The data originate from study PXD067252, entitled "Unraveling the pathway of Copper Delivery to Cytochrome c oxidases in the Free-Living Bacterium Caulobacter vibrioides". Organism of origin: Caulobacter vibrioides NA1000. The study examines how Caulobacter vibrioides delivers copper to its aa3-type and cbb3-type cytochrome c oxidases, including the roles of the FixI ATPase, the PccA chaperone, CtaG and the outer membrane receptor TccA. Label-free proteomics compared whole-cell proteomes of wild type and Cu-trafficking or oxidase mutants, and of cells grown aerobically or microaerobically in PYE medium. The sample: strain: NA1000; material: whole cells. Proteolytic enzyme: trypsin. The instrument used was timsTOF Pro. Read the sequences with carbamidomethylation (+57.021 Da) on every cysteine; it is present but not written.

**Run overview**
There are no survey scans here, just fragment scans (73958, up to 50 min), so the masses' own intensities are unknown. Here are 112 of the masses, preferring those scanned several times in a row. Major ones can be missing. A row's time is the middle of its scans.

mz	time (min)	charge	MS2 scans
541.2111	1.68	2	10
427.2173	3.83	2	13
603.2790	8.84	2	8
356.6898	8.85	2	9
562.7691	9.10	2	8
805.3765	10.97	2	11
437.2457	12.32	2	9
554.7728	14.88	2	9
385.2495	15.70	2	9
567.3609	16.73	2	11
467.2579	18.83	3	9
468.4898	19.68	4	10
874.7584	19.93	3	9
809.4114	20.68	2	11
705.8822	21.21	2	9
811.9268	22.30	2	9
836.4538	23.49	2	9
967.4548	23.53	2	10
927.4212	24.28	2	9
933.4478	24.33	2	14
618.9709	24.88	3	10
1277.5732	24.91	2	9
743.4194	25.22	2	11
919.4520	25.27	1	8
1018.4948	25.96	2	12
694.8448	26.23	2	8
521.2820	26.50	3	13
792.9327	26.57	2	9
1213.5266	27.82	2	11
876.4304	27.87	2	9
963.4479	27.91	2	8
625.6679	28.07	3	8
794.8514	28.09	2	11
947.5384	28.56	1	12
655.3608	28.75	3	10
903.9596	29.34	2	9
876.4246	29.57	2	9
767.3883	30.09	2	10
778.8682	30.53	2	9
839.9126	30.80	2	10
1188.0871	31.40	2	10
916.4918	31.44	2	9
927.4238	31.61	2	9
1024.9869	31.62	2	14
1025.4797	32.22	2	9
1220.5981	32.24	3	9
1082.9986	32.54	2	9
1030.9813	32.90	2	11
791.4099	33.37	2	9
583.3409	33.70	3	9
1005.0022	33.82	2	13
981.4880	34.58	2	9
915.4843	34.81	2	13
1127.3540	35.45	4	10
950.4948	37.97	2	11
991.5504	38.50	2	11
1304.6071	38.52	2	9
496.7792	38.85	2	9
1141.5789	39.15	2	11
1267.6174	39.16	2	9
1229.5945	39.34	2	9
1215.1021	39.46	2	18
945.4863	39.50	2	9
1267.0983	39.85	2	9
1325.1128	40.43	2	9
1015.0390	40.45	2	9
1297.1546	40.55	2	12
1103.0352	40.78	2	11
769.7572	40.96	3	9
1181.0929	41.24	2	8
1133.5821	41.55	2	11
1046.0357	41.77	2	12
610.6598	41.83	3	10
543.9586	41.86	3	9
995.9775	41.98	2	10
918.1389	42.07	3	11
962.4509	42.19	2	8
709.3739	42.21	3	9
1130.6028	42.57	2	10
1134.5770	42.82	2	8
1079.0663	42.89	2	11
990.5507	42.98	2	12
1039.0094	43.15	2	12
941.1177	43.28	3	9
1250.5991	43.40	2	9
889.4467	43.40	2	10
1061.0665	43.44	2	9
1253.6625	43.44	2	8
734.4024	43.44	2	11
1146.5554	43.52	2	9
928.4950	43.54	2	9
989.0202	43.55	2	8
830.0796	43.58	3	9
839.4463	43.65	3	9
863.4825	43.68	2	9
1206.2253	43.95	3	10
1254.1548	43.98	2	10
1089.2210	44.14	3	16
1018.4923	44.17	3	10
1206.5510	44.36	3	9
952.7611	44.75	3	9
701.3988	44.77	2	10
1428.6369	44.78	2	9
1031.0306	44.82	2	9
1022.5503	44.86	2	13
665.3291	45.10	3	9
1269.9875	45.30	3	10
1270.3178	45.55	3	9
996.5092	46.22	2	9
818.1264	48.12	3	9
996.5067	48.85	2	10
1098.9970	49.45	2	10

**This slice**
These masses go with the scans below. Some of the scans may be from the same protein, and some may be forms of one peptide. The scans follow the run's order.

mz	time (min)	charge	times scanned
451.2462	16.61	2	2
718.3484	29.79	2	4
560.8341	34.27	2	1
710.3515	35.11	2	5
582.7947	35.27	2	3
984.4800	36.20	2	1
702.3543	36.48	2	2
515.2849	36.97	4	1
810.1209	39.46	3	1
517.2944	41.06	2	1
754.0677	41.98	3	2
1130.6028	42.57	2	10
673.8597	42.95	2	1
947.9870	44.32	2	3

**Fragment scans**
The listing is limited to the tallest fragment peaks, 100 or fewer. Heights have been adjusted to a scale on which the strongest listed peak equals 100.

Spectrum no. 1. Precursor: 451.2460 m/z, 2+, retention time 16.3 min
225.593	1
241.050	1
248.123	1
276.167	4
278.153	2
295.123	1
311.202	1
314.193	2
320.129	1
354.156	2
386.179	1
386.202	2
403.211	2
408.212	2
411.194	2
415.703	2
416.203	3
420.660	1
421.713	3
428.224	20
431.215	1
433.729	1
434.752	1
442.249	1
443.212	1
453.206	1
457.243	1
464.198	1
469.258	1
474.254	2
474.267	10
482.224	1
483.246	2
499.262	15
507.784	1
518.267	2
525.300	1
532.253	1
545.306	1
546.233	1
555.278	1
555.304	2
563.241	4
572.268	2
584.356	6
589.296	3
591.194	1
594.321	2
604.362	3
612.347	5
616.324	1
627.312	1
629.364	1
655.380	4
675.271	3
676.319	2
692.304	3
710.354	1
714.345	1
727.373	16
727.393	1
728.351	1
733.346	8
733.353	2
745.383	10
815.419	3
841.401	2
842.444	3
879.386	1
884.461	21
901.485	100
Best candidate: RGVDALDR
Est. probability: 99%
From: chorismate mutase (CCNA_01173, A0A0H3C6N4)
Interpreted peaks: {"parent+": 901.49, "b(4)+": 428.22, "b(7)+": 727.37, "b(5)+": 499.26, "y(4)+": 474.27, "y(7)+": 745.38, "a(6)+": 584.36, "b(6)+": 612.35, "y(5)+": 589.30, "b(4)-NH3+": 411.19, "y(5)-NH3+": 572.27, "y(3)-NH3+": 386.20, "y(7)-NH3+": 728.35, "y(4)-NH3+": 457.24}

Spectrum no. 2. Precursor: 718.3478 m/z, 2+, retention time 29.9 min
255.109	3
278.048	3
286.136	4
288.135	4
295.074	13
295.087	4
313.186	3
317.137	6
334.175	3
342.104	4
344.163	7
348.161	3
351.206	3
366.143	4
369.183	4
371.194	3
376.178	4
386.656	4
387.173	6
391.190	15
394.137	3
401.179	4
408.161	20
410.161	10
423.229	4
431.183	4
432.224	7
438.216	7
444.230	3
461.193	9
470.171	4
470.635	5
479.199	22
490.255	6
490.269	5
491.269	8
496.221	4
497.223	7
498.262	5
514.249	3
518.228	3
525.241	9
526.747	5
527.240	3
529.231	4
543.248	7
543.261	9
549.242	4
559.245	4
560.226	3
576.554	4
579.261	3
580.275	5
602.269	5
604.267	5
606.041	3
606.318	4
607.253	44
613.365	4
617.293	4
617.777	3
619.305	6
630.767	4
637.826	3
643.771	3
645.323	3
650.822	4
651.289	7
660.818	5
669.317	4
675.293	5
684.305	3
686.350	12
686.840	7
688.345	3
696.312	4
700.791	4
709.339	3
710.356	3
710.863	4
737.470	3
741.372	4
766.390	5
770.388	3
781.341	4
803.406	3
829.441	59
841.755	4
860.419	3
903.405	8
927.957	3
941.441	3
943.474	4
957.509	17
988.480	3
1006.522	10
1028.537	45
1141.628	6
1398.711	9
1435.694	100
Best candidate: M(ox)M(ox)IAQPLEVTDR
Est. probability: 99%
From: Small ribosomal subunit protein uS9 (rpsI, B8H554)
Interpreted peaks: {"parent+": 1435.69, "y(7)+": 829.44, "y(9)+": 1028.54, "b(5)+": 607.25, "b(4)+": 479.20, "b(3)+": 408.16, "y(8)+": 957.51, "y(3)+": 391.19, "b(2)+": 295.07, "parent-CH4SO++": 686.35, "b(5)-CH4SO+": 543.26, "b(4)-H2O+": 461.19, "b(3)-CH4SO+": 344.16, "y(5)+": 619.31, "y(10)+": 1141.63, "y(5)-NH3+": 602.27, "y(4)+": 490.27, "internal IAQ": 313.19, "a(5)+": 579.26, "parent-H2O++": 709.34}

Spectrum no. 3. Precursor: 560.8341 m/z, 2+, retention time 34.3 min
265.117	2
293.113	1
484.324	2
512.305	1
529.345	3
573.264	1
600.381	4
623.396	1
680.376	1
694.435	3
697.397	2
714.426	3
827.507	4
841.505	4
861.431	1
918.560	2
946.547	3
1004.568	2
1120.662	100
Best candidate: VYFARPVLR
Est. probability: 90%
From: Small ribosomal subunit protein uS9 (rpsI, B8H554)
Interpreted peaks: {"parent+": 1120.66, "y(7)-NH3+": 841.51, "b(8)+": 946.55, "y(6)-NH3+": 694.44, "y(4)+": 484.32, "a(8)+": 918.56, "y(8)-NH3+": 1004.57, "y(5)-NH3+": 623.40}

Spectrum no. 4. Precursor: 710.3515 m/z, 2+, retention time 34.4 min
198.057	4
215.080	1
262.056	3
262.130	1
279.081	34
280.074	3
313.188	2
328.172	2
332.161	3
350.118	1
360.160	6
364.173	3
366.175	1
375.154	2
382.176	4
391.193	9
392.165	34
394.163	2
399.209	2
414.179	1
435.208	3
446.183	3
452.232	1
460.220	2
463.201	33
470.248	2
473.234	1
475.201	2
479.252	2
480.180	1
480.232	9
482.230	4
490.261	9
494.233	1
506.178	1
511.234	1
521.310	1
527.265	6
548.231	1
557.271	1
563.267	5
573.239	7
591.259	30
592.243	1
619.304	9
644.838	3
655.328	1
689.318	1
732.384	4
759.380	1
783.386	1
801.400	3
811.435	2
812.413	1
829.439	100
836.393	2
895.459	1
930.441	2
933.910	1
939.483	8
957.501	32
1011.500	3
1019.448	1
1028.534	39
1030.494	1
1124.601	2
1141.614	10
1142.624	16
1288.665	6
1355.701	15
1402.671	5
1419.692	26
Against scan 2, the neutral mass is about 15.99 Da lighter. Shared peaks include that scan's y(3)+, y(4)+, y(5)+, y(7)+, y(8)+, y(9)+ and y(10)+. Shifted by that mass: scan 2's b(2)+ to 279.08, b(3)+ to 392.17, b(4)+ to 463.20, b(5)+ to 591.26.
Best candidate: MM(ox)IAQPLEVTDR
Est. probability: 90%
Could also be: M(ox)MIAQPLEVTDR 10%
Localization is not certain.
From: Small ribosomal subunit protein uS9 (rpsI, B8H554)
Interpreted peaks for the leading candidate: {"y(7)+": 829.44, "y(9)+": 1028.53, "b(3)+": 392.17, "b(2)+": 279.08, "b(4)+": 463.20, "y(8)+": 957.50, "b(5)+": 591.26, "parent+": 1419.69, "y(10)+": 1141.61, "y(4)+": 490.26, "y(5)+": 619.30, "y(3)+": 391.19, "y(8)-H2O+": 939.48, "b(5)-CH4SO+": 527.27, "y(11)+": 1288.67, "a(5)+": 563.27, "y(6)+": 732.38, "a(3)+": 364.17, "internal M(ox)IA": 332.16, "b(7)+": 801.40, "a(4)+": 435.21, "b(9)-H2O+": 1011.50, "y(11)++": 644.84, "y(8)-H2O++": 470.25, "y(7)-H2O+": 811.44, "internal M(ox)IAQ": 460.22, "y(10)-NH3+": 1124.60, "b(8)+": 930.44, "internal IAQ": 313.19, "y(8)++": 479.25, "b(7)-H2O+": 783.39, "y(7)-NH3+": 812.41, "internal PLEVTD": 655.33, "y(4)-NH3+": 473.23}

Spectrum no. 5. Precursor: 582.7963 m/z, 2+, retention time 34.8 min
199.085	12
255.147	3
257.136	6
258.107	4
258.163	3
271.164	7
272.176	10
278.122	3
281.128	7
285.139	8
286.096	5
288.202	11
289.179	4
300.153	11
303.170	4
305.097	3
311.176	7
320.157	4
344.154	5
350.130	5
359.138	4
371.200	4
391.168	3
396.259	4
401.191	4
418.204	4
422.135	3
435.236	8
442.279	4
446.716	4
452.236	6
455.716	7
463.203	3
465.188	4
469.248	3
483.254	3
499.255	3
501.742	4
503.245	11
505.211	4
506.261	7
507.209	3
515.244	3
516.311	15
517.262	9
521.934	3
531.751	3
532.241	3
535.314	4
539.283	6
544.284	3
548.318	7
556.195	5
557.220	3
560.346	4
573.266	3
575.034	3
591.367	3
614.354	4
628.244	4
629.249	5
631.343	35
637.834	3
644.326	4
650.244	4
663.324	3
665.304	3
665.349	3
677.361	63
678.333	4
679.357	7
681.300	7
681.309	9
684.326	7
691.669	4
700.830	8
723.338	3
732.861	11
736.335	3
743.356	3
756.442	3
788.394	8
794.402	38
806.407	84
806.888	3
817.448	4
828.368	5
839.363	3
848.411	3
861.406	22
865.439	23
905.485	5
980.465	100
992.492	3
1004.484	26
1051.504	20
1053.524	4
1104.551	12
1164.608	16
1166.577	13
Best candidate: LADAYDLDLR
Est. probability: 99%
From: MerR-family transcriptional regulator (CCNA_01840, A0A0H3C8X6)
Interpreted peaks: {"y(8)+": 980.47, "y(6)+": 794.40, "y(5)+": 631.34, "y(7)+": 865.44, "y(9)+": 1051.50, "y(4)+": 516.31, "y(2)+": 288.20, "b(3)+": 300.15, "internal ADA": 258.11, "internal YDLD": 507.21, "y(7)-NH3+": 848.41}

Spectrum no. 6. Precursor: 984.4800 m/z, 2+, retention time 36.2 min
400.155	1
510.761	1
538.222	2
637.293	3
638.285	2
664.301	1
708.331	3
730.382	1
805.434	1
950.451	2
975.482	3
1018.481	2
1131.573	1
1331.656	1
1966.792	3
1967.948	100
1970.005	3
Best candidate: HEAAEVAELSPGIAEAMSR
Est. probability: 90%
From: MerR-family transcriptional regulator (CCNA_01840, A0A0H3C8X6)
Interpreted peaks: {"parent+": 1967.95, "b(7)+": 708.33, "b(6)+": 637.29, "parent-H2O++": 975.48, "b(5)+": 538.22, "y(10)+": 1018.48, "b(9)+": 950.45, "y(13)+": 1331.66, "y(6)+": 664.30, "y(11)+": 1131.57}

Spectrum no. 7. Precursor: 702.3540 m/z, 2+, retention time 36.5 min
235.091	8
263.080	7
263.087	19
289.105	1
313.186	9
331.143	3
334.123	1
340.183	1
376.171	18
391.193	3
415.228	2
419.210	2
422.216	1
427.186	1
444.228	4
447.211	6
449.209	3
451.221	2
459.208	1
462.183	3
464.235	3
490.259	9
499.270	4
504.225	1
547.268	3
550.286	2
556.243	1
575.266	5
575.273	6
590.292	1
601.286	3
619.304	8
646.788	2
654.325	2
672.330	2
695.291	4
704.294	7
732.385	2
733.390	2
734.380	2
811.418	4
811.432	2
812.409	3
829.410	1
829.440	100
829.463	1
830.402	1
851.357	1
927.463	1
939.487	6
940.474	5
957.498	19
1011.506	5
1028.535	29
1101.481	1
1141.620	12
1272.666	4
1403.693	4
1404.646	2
Compared with scan 4, this peptide measures about 15.99 Da lighter. Shared peaks include that scan's y(3)+, y(4)+, y(5)+, y(6)+, y(7)+, y(8)+, y(9)+ and y(10)+. Moved by the same mass: scan 4's b(2)+ to 263.09, b(3)+ to 376.17, b(4)+ to 447.21, b(5)+ to 575.27, y(11)+ to 1272.67.
Best candidate: MMIAQPLEVTDR
Est. probability: 99%
From: Small ribosomal subunit protein uS9 (rpsI, B8H554)
Interpreted peaks: {"y(7)+": 829.44, "y(9)+": 1028.54, "b(2)+": 263.09, "y(8)+": 957.50, "b(3)+": 376.17, "y(10)+": 1141.62, "internal IAQ": 313.19, "y(4)+": 490.26, "a(2)+": 235.09, "y(5)+": 619.30, "b(4)+": 447.21, "y(8)-H2O+": 939.49, "y(8)-NH3+": 940.47, "b(5)+": 575.27, "y(9)-NH3+": 1011.51, "internal MIAQ": 444.23, "parent+": 1403.69, "y(11)+": 1272.67, "y(5)-H2O+": 601.29, "y(7)-NH3+": 812.41, "y(3)+": 391.19, "y(6)+": 732.39, "y(7)-H2O+": 811.43, "y(7)++": 415.23}

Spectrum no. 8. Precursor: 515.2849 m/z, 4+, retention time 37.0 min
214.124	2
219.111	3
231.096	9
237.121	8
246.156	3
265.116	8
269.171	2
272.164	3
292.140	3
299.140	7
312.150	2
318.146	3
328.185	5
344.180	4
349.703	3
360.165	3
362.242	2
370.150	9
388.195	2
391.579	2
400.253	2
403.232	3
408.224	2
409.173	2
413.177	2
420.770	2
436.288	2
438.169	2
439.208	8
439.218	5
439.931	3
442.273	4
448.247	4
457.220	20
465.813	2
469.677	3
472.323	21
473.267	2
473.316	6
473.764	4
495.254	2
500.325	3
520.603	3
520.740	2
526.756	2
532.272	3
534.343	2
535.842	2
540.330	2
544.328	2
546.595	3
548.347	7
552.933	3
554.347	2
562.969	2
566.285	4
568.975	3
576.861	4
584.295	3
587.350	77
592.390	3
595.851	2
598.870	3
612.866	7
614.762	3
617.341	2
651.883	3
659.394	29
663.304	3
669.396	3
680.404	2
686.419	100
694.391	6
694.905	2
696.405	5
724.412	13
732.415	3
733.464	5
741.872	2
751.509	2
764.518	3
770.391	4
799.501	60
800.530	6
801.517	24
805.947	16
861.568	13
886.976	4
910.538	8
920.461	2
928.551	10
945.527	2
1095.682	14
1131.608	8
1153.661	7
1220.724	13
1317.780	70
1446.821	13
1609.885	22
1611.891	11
Best candidate: ALTYYEPGLRPVLKPHGF
Est. probability: 90%
From: Small ribosomal subunit protein uS9 (rpsI, B8H554)
Interpreted peaks: {"y(12)+": 1317.78, "y(12)++": 659.39, "y(14)+": 1609.89, "y(4)+": 457.22, "y(11)+": 1220.72, "y(13)+": 1446.82, "y(4)-H2O+": 439.21, "y(15)++": 886.98, "y(6)++": 349.70, "y(3)+": 360.17, "y(12)+++": 439.93, "internal PHG": 292.14}

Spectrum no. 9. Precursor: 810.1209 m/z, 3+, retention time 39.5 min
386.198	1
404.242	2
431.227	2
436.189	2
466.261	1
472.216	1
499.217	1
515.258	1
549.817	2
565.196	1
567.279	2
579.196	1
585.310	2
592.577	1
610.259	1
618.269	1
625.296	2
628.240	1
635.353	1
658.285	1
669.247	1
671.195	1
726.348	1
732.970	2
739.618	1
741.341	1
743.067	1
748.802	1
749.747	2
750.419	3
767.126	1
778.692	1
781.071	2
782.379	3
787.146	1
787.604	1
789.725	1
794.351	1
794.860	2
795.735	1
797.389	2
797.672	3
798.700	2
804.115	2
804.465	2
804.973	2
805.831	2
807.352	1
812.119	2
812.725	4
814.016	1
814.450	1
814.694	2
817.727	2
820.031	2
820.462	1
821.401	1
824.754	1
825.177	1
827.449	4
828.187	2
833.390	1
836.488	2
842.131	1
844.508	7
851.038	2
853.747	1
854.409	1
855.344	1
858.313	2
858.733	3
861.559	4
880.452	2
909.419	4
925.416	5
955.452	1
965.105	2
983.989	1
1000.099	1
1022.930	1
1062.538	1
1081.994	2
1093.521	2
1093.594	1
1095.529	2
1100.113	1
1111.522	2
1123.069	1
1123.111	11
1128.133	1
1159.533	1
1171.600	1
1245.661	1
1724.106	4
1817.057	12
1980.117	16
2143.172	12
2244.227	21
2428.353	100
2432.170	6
Against scan 8, this peptide measures about 370.23 Da heavier. Shifted by that mass, divided by the ion's charge: scan 8's y(4)+ to 827.45 (y(7)+ here), y(12)++ to 844.51 (y(15)++ here), y(13)+ to 1817.06 (y(16)+ here), y(14)+ to 1980.12 (y(17)+ here).
Best candidate: ALTYYEPGLRPVLKPHGFLTR
Est. probability: 90%
From: Small ribosomal subunit protein uS9 (rpsI, B8H554)
Interpreted peaks: {"parent+": 2428.35, "y(19)+": 2244.23, "y(17)+": 1980.12, "y(16)+": 1817.06, "y(18)+": 2143.17, "y(15)++": 844.51, "y(7)+": 827.45, "b(4)-H2O+": 431.23, "parent-H2O+++": 804.12, "b(6)+": 741.34}

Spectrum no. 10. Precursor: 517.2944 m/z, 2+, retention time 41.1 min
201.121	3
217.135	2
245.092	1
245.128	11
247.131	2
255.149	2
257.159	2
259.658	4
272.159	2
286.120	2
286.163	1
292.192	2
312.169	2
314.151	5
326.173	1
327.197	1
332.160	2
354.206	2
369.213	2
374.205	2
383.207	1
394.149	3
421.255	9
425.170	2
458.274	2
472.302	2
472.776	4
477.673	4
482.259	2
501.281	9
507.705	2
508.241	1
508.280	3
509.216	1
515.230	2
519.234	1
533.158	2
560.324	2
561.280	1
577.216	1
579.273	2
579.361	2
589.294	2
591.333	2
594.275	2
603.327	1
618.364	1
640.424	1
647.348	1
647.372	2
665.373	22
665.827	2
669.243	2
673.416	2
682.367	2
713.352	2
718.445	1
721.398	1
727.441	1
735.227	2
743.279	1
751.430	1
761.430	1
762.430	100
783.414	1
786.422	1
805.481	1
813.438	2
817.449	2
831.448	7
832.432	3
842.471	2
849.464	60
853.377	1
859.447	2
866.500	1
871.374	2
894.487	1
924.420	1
Best candidate: ALSPFPFVR
Est. probability: 99%
From: MerR-family transcriptional regulator (CCNA_01840, A0A0H3C8X6)
Interpreted peaks: {"y(6)+": 762.43, "y(7)+": 849.46, "y(5)+": 665.37, "internal PF": 245.13, "y(4)-NH3+": 501.28, "y(3)+": 421.26, "y(7)-H2O+": 831.45, "internal SPF-H2O": 314.15, "y(4)++": 259.66, "y(8)-H2O++": 472.78, "y(7)-NH3+": 832.43, "y(2)-NH3+": 257.16, "internal PF-CO": 217.14, "b(3)+": 272.16, "b(4)+": 369.21, "internal SPF": 332.16}

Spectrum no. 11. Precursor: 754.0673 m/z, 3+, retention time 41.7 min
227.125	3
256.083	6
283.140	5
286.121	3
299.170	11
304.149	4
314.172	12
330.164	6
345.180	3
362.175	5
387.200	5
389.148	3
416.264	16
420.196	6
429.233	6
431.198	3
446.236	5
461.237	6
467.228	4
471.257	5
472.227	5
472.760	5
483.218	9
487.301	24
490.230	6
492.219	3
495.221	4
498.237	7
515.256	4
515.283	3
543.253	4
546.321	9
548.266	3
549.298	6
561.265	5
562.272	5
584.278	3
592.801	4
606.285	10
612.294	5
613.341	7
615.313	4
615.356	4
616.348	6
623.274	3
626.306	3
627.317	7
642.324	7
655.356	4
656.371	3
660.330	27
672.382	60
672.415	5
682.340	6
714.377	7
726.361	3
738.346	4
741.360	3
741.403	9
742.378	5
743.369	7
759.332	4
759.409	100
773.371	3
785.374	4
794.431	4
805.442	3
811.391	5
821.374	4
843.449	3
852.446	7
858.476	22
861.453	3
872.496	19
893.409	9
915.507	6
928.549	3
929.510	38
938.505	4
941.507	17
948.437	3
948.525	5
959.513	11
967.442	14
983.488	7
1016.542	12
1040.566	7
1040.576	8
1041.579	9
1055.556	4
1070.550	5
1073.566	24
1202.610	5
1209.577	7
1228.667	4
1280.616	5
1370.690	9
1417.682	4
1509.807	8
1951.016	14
Best candidate: LGQFDVVVTVEGSGLSGQAGAIR
Est. probability: 99%
From: Small ribosomal subunit protein uS9 (rpsI, B8H554)
Interpreted peaks: {"b(7)+": 759.41, "y(7)+": 672.38, "y(10)+": 929.51, "b(6)+": 660.33, "y(5)+": 487.30, "y(12)+": 1073.57, "b(8)+": 858.48, "y(9)+": 872.50, "b(9)-H2O+": 941.51, "y(4)+": 416.26, "y(11)+": 1016.54, "internal DVV": 314.17, "b(3)+": 299.17, "b(9)+": 959.51, "b(10)-NH3+": 1041.58, "b(14)-H2O+": 1370.69, "b(7)-H2O+": 741.40, "b(10)-H2O+": 1040.58, "b(6)-H2O+": 642.32, "internal FDVV": 461.24, "internal VTVE": 429.23, "internal TVE": 330.16, "internal QFDV": 490.23, "y(13)+": 1202.61, "b(5)+": 561.27, "b(7)-NH3+": 742.38, "b(4)+": 446.24, "b(5)-H2O+": 543.25, "y(7)-NH3+": 655.36, "y(13)-H2O++": 592.80, "y(6)+": 615.36, "y(12)-H2O+": 1055.56}

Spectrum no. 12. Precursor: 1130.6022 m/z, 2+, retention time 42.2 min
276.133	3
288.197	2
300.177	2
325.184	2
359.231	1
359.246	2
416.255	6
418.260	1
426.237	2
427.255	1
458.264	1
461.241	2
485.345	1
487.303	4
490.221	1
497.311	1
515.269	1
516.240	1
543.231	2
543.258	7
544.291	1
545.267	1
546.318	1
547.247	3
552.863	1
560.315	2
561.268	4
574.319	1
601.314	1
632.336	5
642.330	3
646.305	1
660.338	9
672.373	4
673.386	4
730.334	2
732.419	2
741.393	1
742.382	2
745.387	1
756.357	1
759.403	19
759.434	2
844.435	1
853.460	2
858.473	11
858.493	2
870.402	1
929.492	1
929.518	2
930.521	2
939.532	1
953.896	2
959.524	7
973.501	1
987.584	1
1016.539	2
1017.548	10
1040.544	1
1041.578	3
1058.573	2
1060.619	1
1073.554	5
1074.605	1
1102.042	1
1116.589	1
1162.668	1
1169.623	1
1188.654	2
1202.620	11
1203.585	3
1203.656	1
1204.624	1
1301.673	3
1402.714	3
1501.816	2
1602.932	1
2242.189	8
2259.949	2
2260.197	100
The same neutral mass as scan 11, at another charge and at about the same time. Shared peaks include that scan's b(9)+, y(4)+, y(5)+, y(7)+, y(10)+, y(11)+, y(12)+ and y(13)+.
Best candidate: LGQFDVVVTVEGSGLSGQAGAIR
Est. probability: 99%
From: Small ribosomal subunit protein uS9 (rpsI, B8H554)
Interpreted peaks: {"parent+": 2260.20, "b(7)+": 759.40, "y(13)+": 1202.62, "b(8)+": 858.47, "b(6)+": 660.34, "b(9)+": 959.52, "b(5)-H2O+": 543.26, "y(4)+": 416.26, "a(6)+": 632.34, "y(12)+": 1073.55, "b(5)+": 561.27, "y(5)+": 487.30, "y(7)+": 672.37, "b(10)-NH3+": 1041.58, "b(6)-H2O+": 642.33, "y(14)+": 1301.67, "y(15)+": 1402.71, "internal FDVV": 461.24, "y(11)+": 1016.54, "b(10)+": 1058.57, "b(15)+": 1501.82, "y(10)+ isotope": 930.52, "y(3)+": 359.25, "b(7)-NH3+": 742.38, "y(10)+": 929.52, "b(7)-H2O+": 741.39, "b(11)-H2O+": 1169.62}

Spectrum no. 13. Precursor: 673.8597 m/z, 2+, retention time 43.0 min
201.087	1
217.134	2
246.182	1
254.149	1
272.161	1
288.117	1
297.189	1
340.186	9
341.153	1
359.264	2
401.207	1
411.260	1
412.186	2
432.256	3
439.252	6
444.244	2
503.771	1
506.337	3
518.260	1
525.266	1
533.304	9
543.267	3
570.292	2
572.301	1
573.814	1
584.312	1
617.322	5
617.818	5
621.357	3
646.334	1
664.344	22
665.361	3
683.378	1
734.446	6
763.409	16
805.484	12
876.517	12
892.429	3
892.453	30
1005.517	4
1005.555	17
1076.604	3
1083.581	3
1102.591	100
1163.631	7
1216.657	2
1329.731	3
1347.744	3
Best candidate: IMPLEVMTGSLR
Est. probability: 99%
From: MerR-family transcriptional regulator (CCNA_01840, A0A0H3C8X6)
Interpreted peaks: {"y(10)+": 1102.59, "y(8)+": 892.45, "y(6)+": 664.34, "y(7)+": 763.41, "internal PLE": 340.19, "y(5)+": 533.30, "internal PLEV": 439.25, "y(11)++ isotope": 617.82, "y(11)++": 617.32, "y(4)+": 432.26, "internal PLEVM": 570.29, "a(2)+": 217.13, "b(6)+": 683.38, "b(5)+": 584.31, "y(6)-H2O+": 646.33}

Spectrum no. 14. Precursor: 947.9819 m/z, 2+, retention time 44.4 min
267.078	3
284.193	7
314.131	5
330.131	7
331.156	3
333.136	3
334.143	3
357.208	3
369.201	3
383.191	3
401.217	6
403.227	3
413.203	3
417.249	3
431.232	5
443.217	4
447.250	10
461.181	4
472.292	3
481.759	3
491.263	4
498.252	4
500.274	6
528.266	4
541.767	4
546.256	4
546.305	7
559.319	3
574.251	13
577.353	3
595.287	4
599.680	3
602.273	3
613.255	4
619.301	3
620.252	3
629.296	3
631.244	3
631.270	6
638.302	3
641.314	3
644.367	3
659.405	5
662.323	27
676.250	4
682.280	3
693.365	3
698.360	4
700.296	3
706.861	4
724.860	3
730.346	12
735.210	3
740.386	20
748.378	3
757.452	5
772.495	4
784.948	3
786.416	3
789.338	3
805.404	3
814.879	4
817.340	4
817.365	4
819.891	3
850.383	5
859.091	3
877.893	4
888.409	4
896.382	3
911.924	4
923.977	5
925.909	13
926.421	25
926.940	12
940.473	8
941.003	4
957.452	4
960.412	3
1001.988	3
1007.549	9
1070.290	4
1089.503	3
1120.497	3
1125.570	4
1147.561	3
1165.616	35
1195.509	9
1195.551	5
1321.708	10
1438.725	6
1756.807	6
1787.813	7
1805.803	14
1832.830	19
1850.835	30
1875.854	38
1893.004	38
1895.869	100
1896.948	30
Best candidate: MAEELGVSASYLNLLER
Est. probability: 90%
From: MerR-family transcriptional regulator (CCNA_01840, A0A0H3C8X6)
Interpreted peaks: {"y(10)+": 1165.62, "b(5)+": 574.25, "b(7)+": 730.35, "y(12)+": 1321.71, "y(8)+": 1007.55, "b(6)+": 631.27, "y(6)+": 757.45, "b(6)-H2O+": 613.26, "a(5)+": 546.26, "b(8)+": 817.37, "b(9)+": 888.41, "y(5)+": 644.37, "b(11)-H2O+": 1120.50, "y(3)+": 417.25}

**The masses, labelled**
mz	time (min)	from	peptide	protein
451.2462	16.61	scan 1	RGVDALDR	chorismate mutase (A0A0H3C6N4)
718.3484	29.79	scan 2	M(ox)M(ox)IAQPLEVTDR	rpsI
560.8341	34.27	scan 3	VYFARPVLR	rpsI
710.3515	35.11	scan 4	MM(ox)IAQPLEVTDR (site uncertain)	rpsI
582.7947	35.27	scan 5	LADAYDLDLR	MerR-family transcriptional regulator (A0A0H3C8X6)
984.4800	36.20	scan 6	HEAAEVAELSPGIAEAMSR	MerR-family transcriptional regulator (A0A0H3C8X6)
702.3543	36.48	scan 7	MMIAQPLEVTDR	rpsI
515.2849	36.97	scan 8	ALTYYEPGLRPVLKPHGF	rpsI
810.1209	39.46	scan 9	ALTYYEPGLRPVLKPHGFLTR	rpsI
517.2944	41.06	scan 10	ALSPFPFVR	MerR-family transcriptional regulator (A0A0H3C8X6)
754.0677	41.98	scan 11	LGQFDVVVTVEGSGLSGQAGAIR	rpsI
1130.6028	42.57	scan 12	LGQFDVVVTVEGSGLSGQAGAIR	rpsI
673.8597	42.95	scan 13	IMPLEVMTGSLR	MerR-family transcriptional regulator (A0A0H3C8X6)
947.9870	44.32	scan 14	MAEELGVSASYLNLLER	MerR-family transcriptional regulator (A0A0H3C8X6)

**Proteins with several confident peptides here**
- Scans 2, 3, 4, 7, 8, 9, 11 and 12: 5 peptides of Small ribosomal subunit protein uS9 (rpsI, B8H554). These scans cover residues 64-107 and 113-133 of its 157 residues.
- Scans 5, 6, 10, 13 and 14: 5 peptides of MerR-family transcriptional regulator (CCNA_01840, A0A0H3C8X6). These scans cover residues 33-49, 62-71, 101-119, 205-216 and 472-480 of its 480 residues.